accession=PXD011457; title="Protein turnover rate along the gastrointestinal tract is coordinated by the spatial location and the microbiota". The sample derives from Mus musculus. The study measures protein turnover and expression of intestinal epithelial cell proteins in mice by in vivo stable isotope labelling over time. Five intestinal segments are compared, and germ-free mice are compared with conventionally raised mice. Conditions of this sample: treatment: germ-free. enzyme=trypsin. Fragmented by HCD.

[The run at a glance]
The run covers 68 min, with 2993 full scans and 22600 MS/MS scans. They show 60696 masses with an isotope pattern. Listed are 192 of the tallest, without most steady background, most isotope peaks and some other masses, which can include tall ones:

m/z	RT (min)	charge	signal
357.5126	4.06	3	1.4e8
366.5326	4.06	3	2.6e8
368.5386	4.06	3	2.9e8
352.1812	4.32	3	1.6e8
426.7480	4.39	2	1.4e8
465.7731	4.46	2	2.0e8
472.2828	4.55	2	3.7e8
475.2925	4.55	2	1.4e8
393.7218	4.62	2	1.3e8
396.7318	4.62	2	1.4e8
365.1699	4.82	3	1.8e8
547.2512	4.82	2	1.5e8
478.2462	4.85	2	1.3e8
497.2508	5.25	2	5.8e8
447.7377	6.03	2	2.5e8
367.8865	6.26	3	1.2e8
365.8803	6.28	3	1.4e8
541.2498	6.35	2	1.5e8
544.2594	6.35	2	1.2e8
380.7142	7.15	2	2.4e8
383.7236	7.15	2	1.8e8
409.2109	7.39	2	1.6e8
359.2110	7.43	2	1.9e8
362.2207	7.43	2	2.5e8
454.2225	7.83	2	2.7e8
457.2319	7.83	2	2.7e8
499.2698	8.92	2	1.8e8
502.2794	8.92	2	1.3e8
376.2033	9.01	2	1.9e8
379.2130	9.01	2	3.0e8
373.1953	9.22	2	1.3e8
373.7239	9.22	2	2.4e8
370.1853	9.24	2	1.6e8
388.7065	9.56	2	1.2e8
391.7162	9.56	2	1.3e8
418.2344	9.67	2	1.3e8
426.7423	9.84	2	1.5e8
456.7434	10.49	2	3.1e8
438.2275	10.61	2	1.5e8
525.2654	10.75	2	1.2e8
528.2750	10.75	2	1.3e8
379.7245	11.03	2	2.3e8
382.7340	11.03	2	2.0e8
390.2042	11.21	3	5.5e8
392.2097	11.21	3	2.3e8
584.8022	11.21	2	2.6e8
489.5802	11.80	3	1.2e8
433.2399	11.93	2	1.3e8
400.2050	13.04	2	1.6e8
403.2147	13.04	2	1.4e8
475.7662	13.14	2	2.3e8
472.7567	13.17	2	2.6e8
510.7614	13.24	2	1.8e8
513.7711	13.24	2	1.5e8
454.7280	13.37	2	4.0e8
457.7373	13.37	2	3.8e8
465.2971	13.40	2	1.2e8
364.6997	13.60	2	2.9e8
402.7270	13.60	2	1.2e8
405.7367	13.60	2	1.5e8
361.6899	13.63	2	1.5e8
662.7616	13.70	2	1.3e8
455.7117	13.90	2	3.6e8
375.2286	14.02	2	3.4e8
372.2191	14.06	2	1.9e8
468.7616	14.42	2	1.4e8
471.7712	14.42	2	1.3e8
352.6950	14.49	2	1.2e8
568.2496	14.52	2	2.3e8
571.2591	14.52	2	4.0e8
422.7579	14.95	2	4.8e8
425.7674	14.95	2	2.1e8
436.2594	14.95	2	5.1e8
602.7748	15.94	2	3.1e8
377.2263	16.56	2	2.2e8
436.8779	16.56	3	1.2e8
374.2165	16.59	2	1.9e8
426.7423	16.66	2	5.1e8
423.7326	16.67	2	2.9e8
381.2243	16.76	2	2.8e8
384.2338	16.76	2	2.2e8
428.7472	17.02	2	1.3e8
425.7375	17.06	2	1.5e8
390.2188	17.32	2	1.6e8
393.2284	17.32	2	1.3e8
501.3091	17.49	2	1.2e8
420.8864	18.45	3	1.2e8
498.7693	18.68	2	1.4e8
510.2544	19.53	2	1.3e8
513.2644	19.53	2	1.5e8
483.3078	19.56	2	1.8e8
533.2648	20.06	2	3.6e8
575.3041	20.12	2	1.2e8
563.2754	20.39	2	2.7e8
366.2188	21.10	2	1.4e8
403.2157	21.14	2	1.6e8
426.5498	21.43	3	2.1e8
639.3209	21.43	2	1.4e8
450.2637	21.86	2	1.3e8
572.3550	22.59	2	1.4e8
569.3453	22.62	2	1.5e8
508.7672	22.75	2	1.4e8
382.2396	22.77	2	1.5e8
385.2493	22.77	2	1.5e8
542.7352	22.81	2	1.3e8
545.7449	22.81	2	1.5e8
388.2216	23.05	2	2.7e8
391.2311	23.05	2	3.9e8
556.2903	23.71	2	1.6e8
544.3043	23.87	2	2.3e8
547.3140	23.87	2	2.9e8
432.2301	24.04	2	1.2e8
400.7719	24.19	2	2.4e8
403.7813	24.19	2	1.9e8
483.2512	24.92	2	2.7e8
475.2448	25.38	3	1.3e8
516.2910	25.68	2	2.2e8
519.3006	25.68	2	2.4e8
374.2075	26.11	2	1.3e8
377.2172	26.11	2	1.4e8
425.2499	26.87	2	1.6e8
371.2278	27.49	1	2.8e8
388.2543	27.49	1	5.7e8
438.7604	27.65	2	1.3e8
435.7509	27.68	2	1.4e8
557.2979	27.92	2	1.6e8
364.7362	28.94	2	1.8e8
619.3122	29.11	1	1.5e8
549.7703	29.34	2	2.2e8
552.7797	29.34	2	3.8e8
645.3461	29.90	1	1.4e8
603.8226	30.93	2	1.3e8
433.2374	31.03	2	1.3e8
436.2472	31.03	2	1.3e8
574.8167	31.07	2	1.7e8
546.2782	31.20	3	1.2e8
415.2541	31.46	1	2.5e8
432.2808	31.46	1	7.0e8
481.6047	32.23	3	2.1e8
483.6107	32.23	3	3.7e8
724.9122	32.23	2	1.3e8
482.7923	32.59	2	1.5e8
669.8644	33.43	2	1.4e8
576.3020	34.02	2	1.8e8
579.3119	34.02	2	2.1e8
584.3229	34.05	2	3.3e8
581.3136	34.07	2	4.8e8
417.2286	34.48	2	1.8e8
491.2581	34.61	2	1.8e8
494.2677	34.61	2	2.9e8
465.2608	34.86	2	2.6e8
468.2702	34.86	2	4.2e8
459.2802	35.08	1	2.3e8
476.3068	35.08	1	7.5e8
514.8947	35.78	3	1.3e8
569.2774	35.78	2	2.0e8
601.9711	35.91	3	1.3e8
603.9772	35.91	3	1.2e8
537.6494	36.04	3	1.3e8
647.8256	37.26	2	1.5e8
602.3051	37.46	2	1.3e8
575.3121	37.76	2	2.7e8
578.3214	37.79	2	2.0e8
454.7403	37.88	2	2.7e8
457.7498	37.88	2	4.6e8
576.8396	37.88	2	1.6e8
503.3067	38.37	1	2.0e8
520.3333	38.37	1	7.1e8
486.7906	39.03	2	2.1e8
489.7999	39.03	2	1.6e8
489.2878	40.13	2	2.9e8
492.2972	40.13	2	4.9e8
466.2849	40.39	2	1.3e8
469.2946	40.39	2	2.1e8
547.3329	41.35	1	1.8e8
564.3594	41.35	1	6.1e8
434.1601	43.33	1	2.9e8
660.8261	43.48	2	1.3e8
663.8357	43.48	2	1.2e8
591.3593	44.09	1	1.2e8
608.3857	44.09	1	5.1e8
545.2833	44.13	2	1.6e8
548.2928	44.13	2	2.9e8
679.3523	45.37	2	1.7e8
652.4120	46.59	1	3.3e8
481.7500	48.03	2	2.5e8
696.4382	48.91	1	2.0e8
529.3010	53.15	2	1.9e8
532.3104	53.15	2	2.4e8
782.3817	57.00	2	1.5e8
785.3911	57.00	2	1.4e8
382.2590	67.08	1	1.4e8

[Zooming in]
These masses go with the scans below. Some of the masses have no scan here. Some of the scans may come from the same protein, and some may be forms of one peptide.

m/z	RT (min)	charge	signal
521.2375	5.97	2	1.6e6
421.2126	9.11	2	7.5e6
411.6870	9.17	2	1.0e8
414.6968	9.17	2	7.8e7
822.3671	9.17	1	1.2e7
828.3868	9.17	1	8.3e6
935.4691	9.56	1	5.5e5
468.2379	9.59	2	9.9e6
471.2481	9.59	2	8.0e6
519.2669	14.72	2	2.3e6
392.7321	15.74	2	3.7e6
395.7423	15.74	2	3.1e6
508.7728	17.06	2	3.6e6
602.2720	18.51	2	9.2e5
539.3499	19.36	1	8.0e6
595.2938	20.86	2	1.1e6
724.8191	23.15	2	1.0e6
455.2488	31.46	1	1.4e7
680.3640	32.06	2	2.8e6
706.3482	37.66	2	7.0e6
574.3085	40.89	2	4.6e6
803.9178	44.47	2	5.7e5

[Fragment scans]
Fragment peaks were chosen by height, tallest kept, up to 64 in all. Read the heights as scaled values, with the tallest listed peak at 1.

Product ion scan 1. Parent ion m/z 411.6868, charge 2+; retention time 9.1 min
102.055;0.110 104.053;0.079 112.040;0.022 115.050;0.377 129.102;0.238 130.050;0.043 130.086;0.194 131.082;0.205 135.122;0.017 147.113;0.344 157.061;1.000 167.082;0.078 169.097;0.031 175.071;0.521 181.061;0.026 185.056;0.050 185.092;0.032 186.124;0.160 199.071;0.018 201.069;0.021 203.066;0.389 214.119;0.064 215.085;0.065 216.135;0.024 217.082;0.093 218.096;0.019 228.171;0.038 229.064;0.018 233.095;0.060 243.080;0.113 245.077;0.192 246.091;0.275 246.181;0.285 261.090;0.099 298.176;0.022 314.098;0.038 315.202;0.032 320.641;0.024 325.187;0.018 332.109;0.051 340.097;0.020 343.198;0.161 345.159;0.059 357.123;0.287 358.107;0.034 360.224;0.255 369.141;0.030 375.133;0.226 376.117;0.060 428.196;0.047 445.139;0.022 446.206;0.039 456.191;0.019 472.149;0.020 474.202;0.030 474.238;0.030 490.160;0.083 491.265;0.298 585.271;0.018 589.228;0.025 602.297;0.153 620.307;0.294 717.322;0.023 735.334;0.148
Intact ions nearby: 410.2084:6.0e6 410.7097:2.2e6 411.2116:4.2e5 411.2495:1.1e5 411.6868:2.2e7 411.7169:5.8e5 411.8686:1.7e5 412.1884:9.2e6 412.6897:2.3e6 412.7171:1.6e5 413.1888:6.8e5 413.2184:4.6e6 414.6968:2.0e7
Plausible peptides:
1. SDEMNVK	99%
From: Myosin light polypeptide 6 (Myl6, Q60605)
Annotation:
102.055	immonium E
104.053	immonium M
129.102	y1-H2O+
130.086	y1-NH3+
147.113	y1+
175.071	a2+
185.056	b2-H2O+
186.124	internal NV-CO
203.066	b2+
214.119	internal NV
217.082	internal DE-CO
218.096	internal MN-CO
228.171	y2-H2O+
233.095	internal EM-CO
243.080	internal EM-H2O
245.077	internal DE
246.091	internal MN
246.181	y2+
261.090	internal EM
314.098	b3-H2O+
332.109	b3+
343.198	y3-NH3+
345.159	internal MNV
357.123	internal EMN-H2O
358.107	internal DEM-H2O
360.224	y3+
375.133	internal EMN
376.117	internal DEM
445.139	b4-H2O+
474.202	internal EMNV
474.238	y4-NH3+
490.160	internal DEMN
491.265	y4+
602.297	y5-H2O+
620.307	y5+
717.322	y6-H2O+
735.334	y6+

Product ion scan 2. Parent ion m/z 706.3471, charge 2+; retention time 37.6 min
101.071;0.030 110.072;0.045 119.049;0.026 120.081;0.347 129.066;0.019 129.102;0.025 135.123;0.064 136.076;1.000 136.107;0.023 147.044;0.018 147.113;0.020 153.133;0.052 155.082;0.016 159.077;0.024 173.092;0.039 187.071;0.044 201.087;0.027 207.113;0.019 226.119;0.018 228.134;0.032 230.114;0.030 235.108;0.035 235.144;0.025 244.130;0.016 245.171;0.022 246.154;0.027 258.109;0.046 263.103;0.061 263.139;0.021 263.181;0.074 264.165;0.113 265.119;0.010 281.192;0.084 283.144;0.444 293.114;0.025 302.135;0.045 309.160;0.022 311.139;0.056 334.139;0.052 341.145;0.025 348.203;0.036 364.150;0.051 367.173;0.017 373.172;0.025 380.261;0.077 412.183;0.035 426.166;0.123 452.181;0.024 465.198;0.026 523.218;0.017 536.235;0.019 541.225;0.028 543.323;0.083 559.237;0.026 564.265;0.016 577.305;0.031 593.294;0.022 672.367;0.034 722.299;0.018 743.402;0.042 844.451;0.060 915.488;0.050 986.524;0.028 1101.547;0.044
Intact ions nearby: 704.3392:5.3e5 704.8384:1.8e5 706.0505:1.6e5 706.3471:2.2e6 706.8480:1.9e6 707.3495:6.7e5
Plausible peptides:
1. YFDAATAEYVQK(+6)	99%
From: Fructose-1,6-bisphosphatase isozyme 2 (Fbp2, P70695)
Annotation:
101.071	immonium Q
120.081	immonium F
135.123	y1-H2O+
136.076	immonium Y
136.107	y1-NH3+
153.133	y1+
155.082	internal AT-H2O
159.077	internal DA-CO
173.092	internal AT
187.071	internal DA
201.087	internal AE
226.119	internal AAT-H2O
228.134	internal VQ
235.108	internal FD-CO
235.144	internal YV-CO
244.130	internal AAT
258.109	internal DAA
263.103	internal FD
263.139	internal YV
263.181	y2-H2O+
264.165	y2-NH3+
265.119	internal EY-CO
281.192	y2+
283.144	a2+
293.114	internal EY
302.135	internal TAE
311.139	b2+
334.139	internal FDA
364.150	internal AEY
373.172	internal ATAE
380.261	y3+
426.166	b3+
465.198	internal TAEY
543.323	y4+
672.367	y5+
743.402	y6+
844.451	y7+
915.488	y8+
986.524	y9+
1101.547	y10+

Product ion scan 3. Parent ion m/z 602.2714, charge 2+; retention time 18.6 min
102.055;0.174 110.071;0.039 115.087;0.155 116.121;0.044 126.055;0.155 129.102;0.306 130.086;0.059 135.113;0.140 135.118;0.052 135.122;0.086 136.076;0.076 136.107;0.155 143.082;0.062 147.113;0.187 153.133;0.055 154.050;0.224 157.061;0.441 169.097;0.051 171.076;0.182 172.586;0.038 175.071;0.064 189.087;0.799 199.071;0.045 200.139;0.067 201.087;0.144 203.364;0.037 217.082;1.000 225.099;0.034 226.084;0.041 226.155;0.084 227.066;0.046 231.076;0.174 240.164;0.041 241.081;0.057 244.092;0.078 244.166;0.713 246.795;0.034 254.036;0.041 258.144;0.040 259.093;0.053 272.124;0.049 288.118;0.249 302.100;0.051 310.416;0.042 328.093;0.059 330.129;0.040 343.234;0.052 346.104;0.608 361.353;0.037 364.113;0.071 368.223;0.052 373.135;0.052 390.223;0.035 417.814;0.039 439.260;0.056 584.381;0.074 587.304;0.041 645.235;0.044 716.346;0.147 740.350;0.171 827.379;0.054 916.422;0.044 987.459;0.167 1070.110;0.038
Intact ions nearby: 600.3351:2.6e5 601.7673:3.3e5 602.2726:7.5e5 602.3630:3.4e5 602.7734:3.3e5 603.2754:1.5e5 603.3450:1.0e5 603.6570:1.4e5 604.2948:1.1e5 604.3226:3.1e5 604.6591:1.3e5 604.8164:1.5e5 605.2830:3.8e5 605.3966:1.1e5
Plausible peptides:
1. SEAAEEEDVPK	99%
From: Large ribosomal subunit protein bL12m (Mrpl12, Q9DB15)
Annotation:
102.055	immonium E
115.087	internal AA-CO
129.102	y1-H2O+
130.086	y1-NH3+
143.082	internal AA
147.113	y1+
189.087	a2+
199.071	b2-H2O+
201.087	internal EA
217.082	b2+
226.155	y2-H2O+
241.081	internal EE-H2O
244.166	y2+
259.093	internal EE
272.124	internal EAA
288.118	b3+
330.129	internal AEE
343.234	y3+
587.304	y5+
716.346	y6+
827.379	y7-H2O+
916.422	y8+
987.459	y9+

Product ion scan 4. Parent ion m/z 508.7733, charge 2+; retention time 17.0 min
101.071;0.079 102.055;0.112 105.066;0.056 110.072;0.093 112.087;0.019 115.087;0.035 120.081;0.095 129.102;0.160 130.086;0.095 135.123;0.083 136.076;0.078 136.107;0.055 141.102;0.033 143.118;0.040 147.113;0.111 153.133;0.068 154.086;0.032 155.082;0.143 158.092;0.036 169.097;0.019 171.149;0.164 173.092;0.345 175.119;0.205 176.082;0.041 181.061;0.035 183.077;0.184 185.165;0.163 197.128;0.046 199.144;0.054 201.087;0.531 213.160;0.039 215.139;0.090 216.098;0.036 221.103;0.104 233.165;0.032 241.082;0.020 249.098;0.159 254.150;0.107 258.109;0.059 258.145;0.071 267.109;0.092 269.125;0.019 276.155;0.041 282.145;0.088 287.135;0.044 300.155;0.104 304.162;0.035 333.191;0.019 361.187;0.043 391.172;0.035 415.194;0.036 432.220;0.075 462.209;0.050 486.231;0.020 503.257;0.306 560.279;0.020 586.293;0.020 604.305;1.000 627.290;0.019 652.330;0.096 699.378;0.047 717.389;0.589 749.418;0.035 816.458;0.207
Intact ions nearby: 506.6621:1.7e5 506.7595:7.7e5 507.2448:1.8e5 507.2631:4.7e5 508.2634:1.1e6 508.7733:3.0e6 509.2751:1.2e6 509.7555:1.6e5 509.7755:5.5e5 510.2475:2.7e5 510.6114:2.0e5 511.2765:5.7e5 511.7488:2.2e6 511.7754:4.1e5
Plausible peptides:
1. EAVITAQER	99%
From: Fructose-1,6-bisphosphatase isozyme 2 (Fbp2, P70695)
Annotation:
101.071	immonium Q
102.055	a1+
112.087	immonium R-NH3
158.092	y1-NH3+
173.092	a2+
175.119	y1+
183.077	b2-H2O+
185.165	internal VI-CO
197.128	internal IT-H2O
201.087	b2+
213.160	internal VI
215.139	internal IT
258.109	internal QE
282.145	b3-H2O+
287.135	y2-NH3+
300.155	b3+
304.162	y2+
415.194	y3-NH3+
432.220	y3+
486.231	y4-NH3+
503.257	y4+
586.293	y5-H2O+
604.305	y5+
699.378	y6-H2O+
717.389	y6+
816.458	y7+

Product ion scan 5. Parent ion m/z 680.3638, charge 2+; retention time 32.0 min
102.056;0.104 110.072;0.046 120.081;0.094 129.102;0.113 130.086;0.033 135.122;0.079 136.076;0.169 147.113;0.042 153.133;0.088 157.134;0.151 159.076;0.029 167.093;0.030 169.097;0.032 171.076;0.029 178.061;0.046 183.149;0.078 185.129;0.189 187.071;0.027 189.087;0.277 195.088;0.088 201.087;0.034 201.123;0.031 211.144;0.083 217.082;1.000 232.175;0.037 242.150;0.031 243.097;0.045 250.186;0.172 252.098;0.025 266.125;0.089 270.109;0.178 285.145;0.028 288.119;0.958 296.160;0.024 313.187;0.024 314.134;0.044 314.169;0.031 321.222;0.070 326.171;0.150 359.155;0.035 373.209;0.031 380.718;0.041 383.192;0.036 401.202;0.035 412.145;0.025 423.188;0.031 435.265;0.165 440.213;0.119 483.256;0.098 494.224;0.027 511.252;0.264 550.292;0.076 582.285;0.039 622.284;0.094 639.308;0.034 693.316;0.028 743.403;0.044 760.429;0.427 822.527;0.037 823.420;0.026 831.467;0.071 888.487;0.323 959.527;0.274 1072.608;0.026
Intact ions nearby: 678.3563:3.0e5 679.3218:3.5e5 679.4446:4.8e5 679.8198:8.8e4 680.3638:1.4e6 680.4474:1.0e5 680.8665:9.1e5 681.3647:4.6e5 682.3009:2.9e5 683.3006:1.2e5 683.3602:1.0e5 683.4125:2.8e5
Plausible peptides:
1. SEALAGAPLDNAPK(+6)	99%
From: Large ribosomal subunit protein bL12m (Mrpl12, Q9DB15)
Annotation:
102.056	immonium E
135.122	y1-H2O+
153.133	y1+
157.134	internal AL-CO
169.097	internal AP
183.149	internal PL-CO
185.129	internal AL
189.087	a2+
201.087	internal EA
211.144	internal PL
217.082	b2+
232.175	y2-H2O+
242.150	internal LAG
250.186	y2+
270.109	b3-H2O+
288.119	b3+
296.160	internal EAL-H2O
313.187	internal ALAG
314.169	internal EAL
321.222	y3+
326.171	internal PLD
373.209	a4+
380.718	y7++
383.192	b4-H2O+
401.202	b4+
435.265	y4+
440.213	internal PLDN
511.252	b6-H2O+
550.292	y5+
582.285	b7-H2O+
743.403	y7-NH3+
760.429	y7+
831.467	y8+
888.487	y9+
959.527	y10+
1072.608	y11+

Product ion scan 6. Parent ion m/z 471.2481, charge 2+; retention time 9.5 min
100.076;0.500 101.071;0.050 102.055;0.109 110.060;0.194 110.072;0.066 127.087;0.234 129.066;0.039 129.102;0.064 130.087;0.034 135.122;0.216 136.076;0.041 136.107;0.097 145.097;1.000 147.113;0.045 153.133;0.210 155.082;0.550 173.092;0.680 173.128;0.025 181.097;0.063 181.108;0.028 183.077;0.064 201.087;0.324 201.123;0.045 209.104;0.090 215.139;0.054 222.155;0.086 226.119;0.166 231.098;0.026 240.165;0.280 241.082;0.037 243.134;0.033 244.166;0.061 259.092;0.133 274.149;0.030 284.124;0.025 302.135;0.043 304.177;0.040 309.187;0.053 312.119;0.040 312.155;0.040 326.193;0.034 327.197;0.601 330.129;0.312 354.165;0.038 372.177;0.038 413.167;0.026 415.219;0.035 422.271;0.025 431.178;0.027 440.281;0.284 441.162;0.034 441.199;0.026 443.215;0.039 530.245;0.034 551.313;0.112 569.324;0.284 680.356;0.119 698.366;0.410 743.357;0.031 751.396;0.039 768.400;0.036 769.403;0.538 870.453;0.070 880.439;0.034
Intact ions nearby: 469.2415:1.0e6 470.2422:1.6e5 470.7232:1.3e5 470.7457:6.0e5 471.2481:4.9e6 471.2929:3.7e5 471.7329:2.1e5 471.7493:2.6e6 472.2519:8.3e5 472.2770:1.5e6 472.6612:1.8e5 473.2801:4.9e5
Plausible peptides:
1. ATAEEISSK(+6)	99%
From: 2,4-dienoyl-CoA reductase [(3E)-enoyl-CoA-producing], mitochondrial (Decr1, Q9CQ62)
Annotation:
102.055	immonium E
135.122	y1-H2O+
136.107	y1-NH3+
145.097	a2+
153.133	y1+
155.082	b2-H2O+
173.092	b2+
173.128	internal IS-CO
183.077	internal AE-H2O
201.087	internal AE
201.123	internal IS
215.139	internal EI-CO
222.155	y2-H2O+
226.119	b3-H2O+
231.098	internal EE-CO
240.165	y2+
241.082	internal EE-H2O
243.134	internal EI
259.092	internal EE
284.124	internal TAE-H2O
302.135	internal TAE
309.187	y3-H2O+
312.119	internal AEE-H2O
327.197	y3+
330.129	internal AEE
354.165	internal EEI-H2O
372.177	internal EEI
422.271	y4-H2O+
431.178	internal TAEE
440.281	y4+
443.215	internal AEEI
551.313	y5-H2O+
569.324	y5+
680.356	y6-H2O+
698.366	y6+
751.396	y7-H2O+
769.403	y7+
870.453	y8+

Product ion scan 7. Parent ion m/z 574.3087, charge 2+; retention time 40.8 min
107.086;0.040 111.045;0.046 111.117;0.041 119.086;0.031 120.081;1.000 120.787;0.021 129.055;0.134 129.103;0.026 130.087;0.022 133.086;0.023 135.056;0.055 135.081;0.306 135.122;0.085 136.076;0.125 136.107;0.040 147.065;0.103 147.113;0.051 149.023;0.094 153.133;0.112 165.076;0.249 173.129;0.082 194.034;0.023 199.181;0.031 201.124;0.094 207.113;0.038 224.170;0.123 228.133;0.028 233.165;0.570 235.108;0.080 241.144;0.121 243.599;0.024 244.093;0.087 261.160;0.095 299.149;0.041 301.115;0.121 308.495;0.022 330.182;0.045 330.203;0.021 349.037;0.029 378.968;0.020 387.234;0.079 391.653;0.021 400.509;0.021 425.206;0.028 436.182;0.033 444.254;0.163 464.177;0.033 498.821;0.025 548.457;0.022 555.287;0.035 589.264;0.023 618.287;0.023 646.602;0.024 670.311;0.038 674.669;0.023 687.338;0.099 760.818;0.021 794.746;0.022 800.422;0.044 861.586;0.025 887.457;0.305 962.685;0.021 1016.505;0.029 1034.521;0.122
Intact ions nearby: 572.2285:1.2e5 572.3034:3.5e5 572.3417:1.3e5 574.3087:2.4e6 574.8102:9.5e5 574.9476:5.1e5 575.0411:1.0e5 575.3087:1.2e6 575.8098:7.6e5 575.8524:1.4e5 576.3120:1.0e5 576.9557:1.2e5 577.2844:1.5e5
Plausible peptides:
1. IFSLNEGYAK(+6)	99%
From: Fructose-1,6-bisphosphatase isozyme 2 (Fbp2, P70695)
Annotation:
120.081	immonium F
135.122	y1-H2O+
136.076	immonium Y
136.107	y1-NH3+
153.133	y1+
173.129	internal SL-CO
201.124	internal SL
207.113	internal FS-CO
224.170	y2+
228.133	internal LN
233.165	a2+
235.108	internal FS
244.093	internal NE
261.160	b2+
301.115	internal NEG
330.182	b3-H2O+
387.234	y3+
444.254	y4+
464.177	internal NEGY
555.287	y5-H2O+
670.311	y6-NH3+
687.338	y6+
800.422	y7+
887.457	y8+
1016.505	y9-H2O+
1034.521	y9+

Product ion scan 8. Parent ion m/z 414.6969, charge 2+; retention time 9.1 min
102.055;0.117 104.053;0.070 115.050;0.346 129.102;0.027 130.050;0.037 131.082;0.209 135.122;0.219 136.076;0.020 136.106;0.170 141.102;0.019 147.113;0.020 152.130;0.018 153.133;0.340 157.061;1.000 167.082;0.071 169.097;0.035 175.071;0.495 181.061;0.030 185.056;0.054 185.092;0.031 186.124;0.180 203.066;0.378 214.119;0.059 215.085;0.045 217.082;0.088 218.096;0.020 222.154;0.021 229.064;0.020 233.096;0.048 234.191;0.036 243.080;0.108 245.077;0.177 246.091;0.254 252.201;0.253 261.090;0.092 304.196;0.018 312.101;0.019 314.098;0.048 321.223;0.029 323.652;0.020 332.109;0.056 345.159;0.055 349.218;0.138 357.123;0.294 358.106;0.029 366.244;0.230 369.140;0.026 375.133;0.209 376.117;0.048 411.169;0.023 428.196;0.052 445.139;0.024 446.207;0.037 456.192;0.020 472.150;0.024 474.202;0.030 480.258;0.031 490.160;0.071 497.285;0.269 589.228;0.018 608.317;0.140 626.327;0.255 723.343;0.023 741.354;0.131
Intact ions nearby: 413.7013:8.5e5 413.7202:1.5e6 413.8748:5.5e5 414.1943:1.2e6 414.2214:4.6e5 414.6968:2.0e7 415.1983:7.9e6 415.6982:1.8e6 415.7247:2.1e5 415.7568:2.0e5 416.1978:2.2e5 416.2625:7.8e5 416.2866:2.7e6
Against scan 1, the neutral mass is about 6.02 Da heavier. Shared peaks include scan 1's b2+ and b3+. Shifted by that mass: that scan's y1+ to 153.133, y2+ to 252.201, y3+ to 366.244, y4+ to 497.285, y5+ to 626.327.
Plausible peptides:
1. SDEMNVK(+6)	99%
From: Myosin light polypeptide 6 (Myl6, Q60605)
Annotation:
102.055	immonium E
104.053	immonium M
135.122	y1-H2O+
136.106	y1-NH3+
153.133	y1+
175.071	a2+
185.056	b2-H2O+
186.124	internal NV-CO
203.066	b2+
214.119	internal NV
217.082	internal DE-CO
218.096	internal MN-CO
233.096	internal EM-CO
234.191	y2-H2O+
243.080	internal EM-H2O
245.077	internal DE
246.091	internal MN
252.201	y2+
261.090	internal EM
314.098	b3-H2O+
332.109	b3+
345.159	internal MNV
349.218	y3-NH3+
357.123	internal EMN-H2O
358.106	internal DEM-H2O
366.244	y3+
375.133	internal EMN
376.117	internal DEM
445.139	b4-H2O+
474.202	internal EMNV
480.258	y4-NH3+
490.160	internal DEMN
497.285	y4+
608.317	y5-H2O+
626.327	y5+
723.343	y6-H2O+
741.354	y6+

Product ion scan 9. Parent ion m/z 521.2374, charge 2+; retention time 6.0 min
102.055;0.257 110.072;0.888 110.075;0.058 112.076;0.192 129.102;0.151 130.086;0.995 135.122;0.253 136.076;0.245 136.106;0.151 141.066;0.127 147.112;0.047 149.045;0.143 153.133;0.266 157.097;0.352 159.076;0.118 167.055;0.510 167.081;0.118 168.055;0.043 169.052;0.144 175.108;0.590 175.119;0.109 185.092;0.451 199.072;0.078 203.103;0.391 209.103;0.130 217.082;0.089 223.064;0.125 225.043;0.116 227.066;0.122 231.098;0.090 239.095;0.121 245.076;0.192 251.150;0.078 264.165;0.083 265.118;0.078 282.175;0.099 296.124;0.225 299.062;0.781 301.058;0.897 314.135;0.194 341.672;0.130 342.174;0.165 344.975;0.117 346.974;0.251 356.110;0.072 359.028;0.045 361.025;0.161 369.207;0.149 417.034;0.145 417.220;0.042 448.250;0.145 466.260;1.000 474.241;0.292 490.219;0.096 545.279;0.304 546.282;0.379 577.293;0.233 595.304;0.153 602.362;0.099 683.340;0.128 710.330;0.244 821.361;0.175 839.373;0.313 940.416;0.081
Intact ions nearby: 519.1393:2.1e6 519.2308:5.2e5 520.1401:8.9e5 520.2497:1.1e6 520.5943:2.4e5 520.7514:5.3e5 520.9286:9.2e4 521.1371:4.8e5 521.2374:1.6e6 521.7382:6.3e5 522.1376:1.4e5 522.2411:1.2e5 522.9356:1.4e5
Plausible peptides:
1. TTEDEPSEK(+6)	99%
From: Fructose-1,6-bisphosphatase isozyme 2 (Fbp2, P70695)
Annotation:
102.055	immonium E
135.122	y1-H2O+
136.106	y1-NH3+
153.133	y1+
175.108	a2+
185.092	b2-H2O+
203.103	b2+
264.165	y2-H2O+
282.175	y2+
314.135	b3-H2O+
369.207	y3+
448.250	y4-H2O+
466.260	y4+
577.293	y5-H2O+
595.304	y5+
710.330	y6+
821.361	y7-H2O+
839.373	y7+
940.416	y8+

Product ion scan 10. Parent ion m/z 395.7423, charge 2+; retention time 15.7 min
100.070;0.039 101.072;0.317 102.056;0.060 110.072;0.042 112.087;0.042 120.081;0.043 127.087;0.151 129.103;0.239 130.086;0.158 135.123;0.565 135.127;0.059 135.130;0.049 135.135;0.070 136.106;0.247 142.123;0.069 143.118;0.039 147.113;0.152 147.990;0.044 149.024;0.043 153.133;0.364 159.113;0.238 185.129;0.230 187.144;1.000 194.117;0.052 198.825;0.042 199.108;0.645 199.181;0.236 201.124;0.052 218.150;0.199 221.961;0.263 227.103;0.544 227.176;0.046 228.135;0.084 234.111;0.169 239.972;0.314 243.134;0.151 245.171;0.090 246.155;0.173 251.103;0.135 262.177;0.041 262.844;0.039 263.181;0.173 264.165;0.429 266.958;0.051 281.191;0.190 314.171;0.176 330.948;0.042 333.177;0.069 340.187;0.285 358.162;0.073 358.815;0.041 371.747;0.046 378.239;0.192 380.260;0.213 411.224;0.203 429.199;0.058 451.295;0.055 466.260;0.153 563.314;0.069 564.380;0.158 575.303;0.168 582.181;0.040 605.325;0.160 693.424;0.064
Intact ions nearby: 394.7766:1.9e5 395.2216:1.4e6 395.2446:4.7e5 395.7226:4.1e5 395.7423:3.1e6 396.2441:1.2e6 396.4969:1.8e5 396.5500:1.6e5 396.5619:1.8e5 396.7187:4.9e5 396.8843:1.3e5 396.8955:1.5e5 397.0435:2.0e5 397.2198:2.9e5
Plausible peptides:
1. PELAVQK(+6)	99%
From: 26S proteasome non-ATPase regulatory subunit 7 (Psmd7, P26516)
Annotation:
101.072	immonium Q
102.056	immonium E
135.123	y1-H2O+
136.106	y1-NH3+
153.133	y1+
199.108	a2+
227.103	b2+
263.181	y2-H2O+
264.165	y2-NH3+
281.191	y2+
314.171	internal ELA
340.187	b3+
380.260	y3+
411.224	b4+
451.295	y4+
564.380	y5+
693.424	y6+

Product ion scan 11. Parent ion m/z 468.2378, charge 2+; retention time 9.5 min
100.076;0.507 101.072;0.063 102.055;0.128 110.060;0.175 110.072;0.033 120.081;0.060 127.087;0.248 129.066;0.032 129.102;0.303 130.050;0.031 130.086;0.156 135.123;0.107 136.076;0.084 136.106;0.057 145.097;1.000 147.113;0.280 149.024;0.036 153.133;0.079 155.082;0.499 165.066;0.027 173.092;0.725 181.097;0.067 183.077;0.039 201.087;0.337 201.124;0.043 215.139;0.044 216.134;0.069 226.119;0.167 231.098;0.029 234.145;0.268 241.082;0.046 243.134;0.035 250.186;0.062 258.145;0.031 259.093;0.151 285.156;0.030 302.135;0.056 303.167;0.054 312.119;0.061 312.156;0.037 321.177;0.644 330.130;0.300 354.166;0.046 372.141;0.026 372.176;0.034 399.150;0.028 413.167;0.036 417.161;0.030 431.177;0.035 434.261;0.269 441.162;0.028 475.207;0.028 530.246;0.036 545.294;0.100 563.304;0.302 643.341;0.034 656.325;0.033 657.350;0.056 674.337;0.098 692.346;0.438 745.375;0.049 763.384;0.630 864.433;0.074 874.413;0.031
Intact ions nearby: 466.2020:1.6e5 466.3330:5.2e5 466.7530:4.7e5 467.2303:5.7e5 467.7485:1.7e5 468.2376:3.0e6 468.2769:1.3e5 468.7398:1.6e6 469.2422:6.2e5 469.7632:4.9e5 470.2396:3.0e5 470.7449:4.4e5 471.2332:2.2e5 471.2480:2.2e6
Relative to scan 6, the neutral mass is about 6.02 Da lighter. The peaks in common include that scan's b2+. Shifted by that mass: scan 6's y1+ to 147.113, y2+ to 234.145, y3+ to 321.177, y4+ to 434.261, y5+ to 563.304.
Plausible peptides:
1. ATAEEISSK	99%
From: 2,4-dienoyl-CoA reductase [(3E)-enoyl-CoA-producing], mitochondrial (Decr1, Q9CQ62)
Annotation:
102.055	immonium E
129.102	y1-H2O+
130.086	y1-NH3+
145.097	a2+
147.113	y1+
155.082	b2-H2O+
173.092	b2+
183.077	internal AE-H2O
201.087	internal AE
201.124	internal IS
215.139	internal EI-CO
216.134	a3+
226.119	b3-H2O+
231.098	internal EE-CO
234.145	y2+
241.082	internal EE-H2O
243.134	internal EI
259.093	internal EE
302.135	internal TAE
303.167	y3-H2O+
312.119	internal AEE-H2O
321.177	y3+
330.130	internal AEE
354.166	internal EEI-H2O
372.176	internal EEI
431.177	internal TAEE
434.261	y4+
545.294	y5-H2O+
563.304	y5+
674.337	y6-H2O+
692.346	y6+
745.375	y7-H2O+
763.384	y7+
864.433	y8+

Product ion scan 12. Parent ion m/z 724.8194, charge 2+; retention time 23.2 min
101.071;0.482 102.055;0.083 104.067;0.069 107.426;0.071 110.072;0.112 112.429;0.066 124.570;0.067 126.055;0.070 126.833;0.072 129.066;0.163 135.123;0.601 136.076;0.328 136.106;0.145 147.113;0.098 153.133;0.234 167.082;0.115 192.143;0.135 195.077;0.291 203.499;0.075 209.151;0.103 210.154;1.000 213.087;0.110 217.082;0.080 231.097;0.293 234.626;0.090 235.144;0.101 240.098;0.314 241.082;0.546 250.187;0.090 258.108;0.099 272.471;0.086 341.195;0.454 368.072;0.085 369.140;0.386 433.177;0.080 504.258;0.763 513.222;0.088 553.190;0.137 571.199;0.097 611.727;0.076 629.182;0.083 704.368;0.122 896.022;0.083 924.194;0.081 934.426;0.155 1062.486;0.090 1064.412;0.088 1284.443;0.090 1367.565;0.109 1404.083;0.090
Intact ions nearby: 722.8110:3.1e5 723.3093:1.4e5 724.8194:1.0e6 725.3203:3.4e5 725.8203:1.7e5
Plausible peptides:
1. EEQQDDTVYMGK(+6)	95%
From: Dynactin subunit 1 (Dctn1, O08788)
Annotation:
101.071	immonium Q
102.055	a1+
135.123	y1-H2O+
136.076	immonium Y
136.106	y1-NH3+
153.133	y1+
192.143	y2-H2O+
210.154	y2+
217.082	internal DT
231.097	a2+
240.098	internal EQ-H2O
241.082	b2-H2O+
258.108	internal EQ
341.195	y3+
369.140	b3-H2O+
504.258	y4+
704.368	y6+
934.426	y8+
1062.486	y9+

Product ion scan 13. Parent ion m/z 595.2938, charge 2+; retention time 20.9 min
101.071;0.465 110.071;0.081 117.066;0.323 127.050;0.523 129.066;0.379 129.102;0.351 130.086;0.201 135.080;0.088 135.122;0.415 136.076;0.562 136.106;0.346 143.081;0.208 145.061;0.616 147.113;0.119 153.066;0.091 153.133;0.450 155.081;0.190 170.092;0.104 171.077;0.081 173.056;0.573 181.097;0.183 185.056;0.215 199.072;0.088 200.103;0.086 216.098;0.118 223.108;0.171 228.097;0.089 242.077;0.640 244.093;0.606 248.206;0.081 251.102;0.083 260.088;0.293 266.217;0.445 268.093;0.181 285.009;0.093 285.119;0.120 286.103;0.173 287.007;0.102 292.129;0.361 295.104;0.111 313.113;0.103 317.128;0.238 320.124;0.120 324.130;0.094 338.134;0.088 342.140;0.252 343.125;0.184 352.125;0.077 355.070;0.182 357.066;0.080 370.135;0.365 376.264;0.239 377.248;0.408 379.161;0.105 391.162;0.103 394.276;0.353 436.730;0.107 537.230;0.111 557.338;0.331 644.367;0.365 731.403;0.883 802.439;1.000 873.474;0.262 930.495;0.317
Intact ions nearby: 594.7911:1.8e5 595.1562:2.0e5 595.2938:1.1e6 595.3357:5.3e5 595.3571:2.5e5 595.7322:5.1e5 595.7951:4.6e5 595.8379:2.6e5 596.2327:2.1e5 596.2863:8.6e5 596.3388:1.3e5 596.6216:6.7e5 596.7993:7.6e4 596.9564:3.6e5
Plausible peptides:
1. GSDGAASSYQLK(+6)	99%
From: Dynactin subunit 1 (Dctn1, O08788)
Annotation:
101.071	immonium Q
117.066	a2+
127.050	b2-H2O+
129.066	internal GA
135.122	y1-H2O+
136.076	immonium Y
136.106	y1-NH3+
143.081	internal AA
145.061	b2+
153.133	y1+
173.056	internal DG
200.103	internal GAA
223.108	internal SY-CO
242.077	b3-H2O+
244.093	internal DGA
248.206	y2-H2O+
251.102	internal SY
260.088	b3+
266.217	y2+
292.129	internal YQ
320.124	internal SSY-H2O
338.134	internal SSY
370.135	b5-H2O+
376.264	y3-H2O+
377.248	y3-NH3+
379.161	internal SYQ
394.276	y3+
557.338	y4+
644.367	y5+
731.403	y6+
802.439	y7+
873.474	y8+
930.495	y9+

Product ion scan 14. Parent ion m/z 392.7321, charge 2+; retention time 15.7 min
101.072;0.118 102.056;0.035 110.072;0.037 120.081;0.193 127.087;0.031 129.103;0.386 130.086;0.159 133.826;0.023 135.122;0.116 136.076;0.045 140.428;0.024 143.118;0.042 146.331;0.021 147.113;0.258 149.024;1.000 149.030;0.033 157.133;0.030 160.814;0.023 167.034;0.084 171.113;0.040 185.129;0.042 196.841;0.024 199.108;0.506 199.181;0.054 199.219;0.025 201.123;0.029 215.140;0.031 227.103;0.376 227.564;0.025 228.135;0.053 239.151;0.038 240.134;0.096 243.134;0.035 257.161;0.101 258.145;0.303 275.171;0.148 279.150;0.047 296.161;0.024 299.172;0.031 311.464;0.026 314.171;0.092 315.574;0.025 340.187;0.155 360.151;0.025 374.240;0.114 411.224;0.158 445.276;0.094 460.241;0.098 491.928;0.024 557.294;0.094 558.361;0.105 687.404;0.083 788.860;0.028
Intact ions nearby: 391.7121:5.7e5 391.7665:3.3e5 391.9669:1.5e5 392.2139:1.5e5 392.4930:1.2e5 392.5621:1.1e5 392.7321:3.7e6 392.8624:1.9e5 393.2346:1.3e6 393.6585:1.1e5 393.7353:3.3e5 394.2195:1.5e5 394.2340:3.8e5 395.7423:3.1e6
Against scan 10, this peptide measures about 6.02 Da lighter. Shared peaks include scan 10's b2+, b3+ and b4+. Moved by the same mass: scan 10's y1+ to 147.113, y2+ to 275.171, y3+ to 374.240, y4+ to 445.276, y5+ to 558.361.
Plausible peptides:
1. PELAVQK	99%
From: 26S proteasome non-ATPase regulatory subunit 7 (Psmd7, P26516)
Annotation:
101.072	immonium Q
102.056	immonium E
129.103	y1-H2O+
130.086	y1-NH3+
143.118	internal AV-CO
147.113	y1+
157.133	internal LA-CO
171.113	internal AV
185.129	internal LA
199.108	a2+
215.140	internal EL-CO
227.103	b2+
228.135	internal VQ
243.134	internal EL
257.161	y2-H2O+
258.145	y2-NH3+
275.171	y2+
296.161	internal ELA-H2O
299.172	internal AVQ
314.171	internal ELA
340.187	b3+
374.240	y3+
411.224	b4+
445.276	y4+
558.361	y5+
687.404	y6+

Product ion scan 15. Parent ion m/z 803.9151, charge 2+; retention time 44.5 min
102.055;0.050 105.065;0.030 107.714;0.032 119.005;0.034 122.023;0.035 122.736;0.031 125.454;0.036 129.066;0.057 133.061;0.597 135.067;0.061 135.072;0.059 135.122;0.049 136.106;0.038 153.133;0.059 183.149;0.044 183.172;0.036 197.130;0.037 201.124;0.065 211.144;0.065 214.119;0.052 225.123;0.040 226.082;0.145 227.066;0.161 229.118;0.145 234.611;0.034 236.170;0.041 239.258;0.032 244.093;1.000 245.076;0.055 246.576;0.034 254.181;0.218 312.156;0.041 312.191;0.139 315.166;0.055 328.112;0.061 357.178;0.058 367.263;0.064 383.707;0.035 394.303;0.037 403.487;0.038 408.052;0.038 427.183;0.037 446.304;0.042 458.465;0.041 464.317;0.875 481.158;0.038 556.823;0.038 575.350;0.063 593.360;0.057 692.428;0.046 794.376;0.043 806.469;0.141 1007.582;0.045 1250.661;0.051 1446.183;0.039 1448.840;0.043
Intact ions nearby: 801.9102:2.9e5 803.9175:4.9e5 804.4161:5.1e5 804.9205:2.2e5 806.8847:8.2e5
Plausible peptides:
1. DQLDETVNVEPLTK(+6)	99%
From: Dynactin subunit 1 (Dctn1, O08788)
Annotation:
102.055	immonium E
135.122	y1-H2O+
136.106	y1-NH3+
153.133	y1+
183.149	internal PL-CO
201.124	internal TV
211.144	internal PL
214.119	internal VN
226.082	b2-H2O+
227.066	b2-NH3+
229.118	internal LD
236.170	y2-H2O+
244.093	b2+
245.076	internal DE
254.181	y2+
312.191	internal PLT
315.166	internal TVN
357.178	b3+
367.263	y3+
446.304	y4-H2O+
464.317	y4+
575.350	y5-H2O+
593.360	y5+
692.428	y6+
806.469	y7+
1250.661	y11+

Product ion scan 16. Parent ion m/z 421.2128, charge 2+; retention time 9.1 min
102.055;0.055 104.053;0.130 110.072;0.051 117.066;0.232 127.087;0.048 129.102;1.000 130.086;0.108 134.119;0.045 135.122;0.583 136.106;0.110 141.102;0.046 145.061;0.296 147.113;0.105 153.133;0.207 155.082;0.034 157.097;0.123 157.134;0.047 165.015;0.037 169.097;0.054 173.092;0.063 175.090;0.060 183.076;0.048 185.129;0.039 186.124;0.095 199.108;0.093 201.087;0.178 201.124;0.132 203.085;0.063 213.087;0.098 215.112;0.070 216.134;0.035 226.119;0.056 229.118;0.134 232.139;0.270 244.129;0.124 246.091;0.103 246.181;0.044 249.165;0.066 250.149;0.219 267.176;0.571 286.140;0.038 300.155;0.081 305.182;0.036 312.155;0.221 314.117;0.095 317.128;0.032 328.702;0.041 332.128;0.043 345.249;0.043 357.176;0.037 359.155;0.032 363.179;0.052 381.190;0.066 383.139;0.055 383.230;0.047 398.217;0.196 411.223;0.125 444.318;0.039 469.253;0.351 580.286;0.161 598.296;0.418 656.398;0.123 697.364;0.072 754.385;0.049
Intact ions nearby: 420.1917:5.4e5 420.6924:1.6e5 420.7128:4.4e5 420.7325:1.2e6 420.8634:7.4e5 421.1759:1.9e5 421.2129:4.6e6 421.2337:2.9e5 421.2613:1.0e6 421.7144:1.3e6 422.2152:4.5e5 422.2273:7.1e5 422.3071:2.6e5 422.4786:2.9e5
Plausible peptides:
1. SGVEAMNK(+6)	99%
From: 2,4-dienoyl-CoA reductase [(3E)-enoyl-CoA-producing], mitochondrial (Decr1, Q9CQ62)
Annotation:
102.055	immonium E
104.053	immonium M
117.066	a2+
135.122	y1-H2O+
136.106	y1-NH3+
145.061	b2+
153.133	y1+
216.134	a3+
226.119	b3-H2O+
244.129	b3+
249.165	y2-H2O+
250.149	y2-NH3+
267.176	y2+
286.140	internal GVE
300.155	internal VEA
314.117	internal EAM-H2O
317.128	internal AMN
332.128	internal EAM
357.176	internal GVEA
381.190	y3-NH3+
398.217	y3+
469.253	y4+
580.286	y5-H2O+
598.296	y5+
697.364	y6+
754.385	y7+

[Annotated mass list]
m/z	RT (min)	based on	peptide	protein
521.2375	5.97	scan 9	TTEDEPSEK(+6)	Fbp2
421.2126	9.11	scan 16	SGVEAMNK(+6)	Decr1
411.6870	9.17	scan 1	SDEMNVK	Myl6
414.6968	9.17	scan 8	SDEMNVK(+6)	Myl6
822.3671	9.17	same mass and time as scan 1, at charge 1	SDEMNVK	Myl6
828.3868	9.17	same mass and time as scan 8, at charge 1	SDEMNVK(+6)	Myl6
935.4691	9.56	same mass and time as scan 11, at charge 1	ATAEEISSK	Decr1
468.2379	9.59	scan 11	ATAEEISSK	Decr1
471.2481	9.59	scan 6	ATAEEISSK(+6)	Decr1
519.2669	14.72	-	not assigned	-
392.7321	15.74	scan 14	PELAVQK	Psmd7
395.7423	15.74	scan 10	PELAVQK(+6)	Psmd7
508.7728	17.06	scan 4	EAVITAQER	Fbp2
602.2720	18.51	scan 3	SEAAEEEDVPK	Mrpl12
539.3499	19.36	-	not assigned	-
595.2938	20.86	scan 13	GSDGAASSYQLK(+6)	Dctn1
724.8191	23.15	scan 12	EEQQDDTVYMGK(+6)	Dctn1
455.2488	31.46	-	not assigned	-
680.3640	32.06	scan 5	SEALAGAPLDNAPK(+6)	Mrpl12
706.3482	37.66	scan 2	YFDAATAEYVQK(+6)	Fbp2
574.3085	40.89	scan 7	IFSLNEGYAK(+6)	Fbp2
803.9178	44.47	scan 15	DQLDETVNVEPLTK(+6)	Dctn1

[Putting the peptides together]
- Scans 2, 4, 7 and 9: 4 peptides of Fructose-1,6-bisphosphatase isozyme 2 (Fbp2, P70695). These scans cover residues 102-110, 143-151 and 209-230 of its 339 residues.
- Scans 3 and 5: 2 peptides of Large ribosomal subunit protein bL12m (Mrpl12, Q9DB15). These scans cover residues 46-59 and 116-126 of its 201 residues.
- Scans 6, 11 and 16: 2 peptides of 2,4-dienoyl-CoA reductase [(3E)-enoyl-CoA-producing], mitochondrial (Decr1, Q9CQ62). These scans cover residues 98-106 and 215-222 of its 335 residues.
- Scans 12, 13 and 15: 3 peptides of Dynactin subunit 1 (Dctn1, O08788). These scans cover residues 350-361, 709-722 and 1239-1250 of its 1281 residues.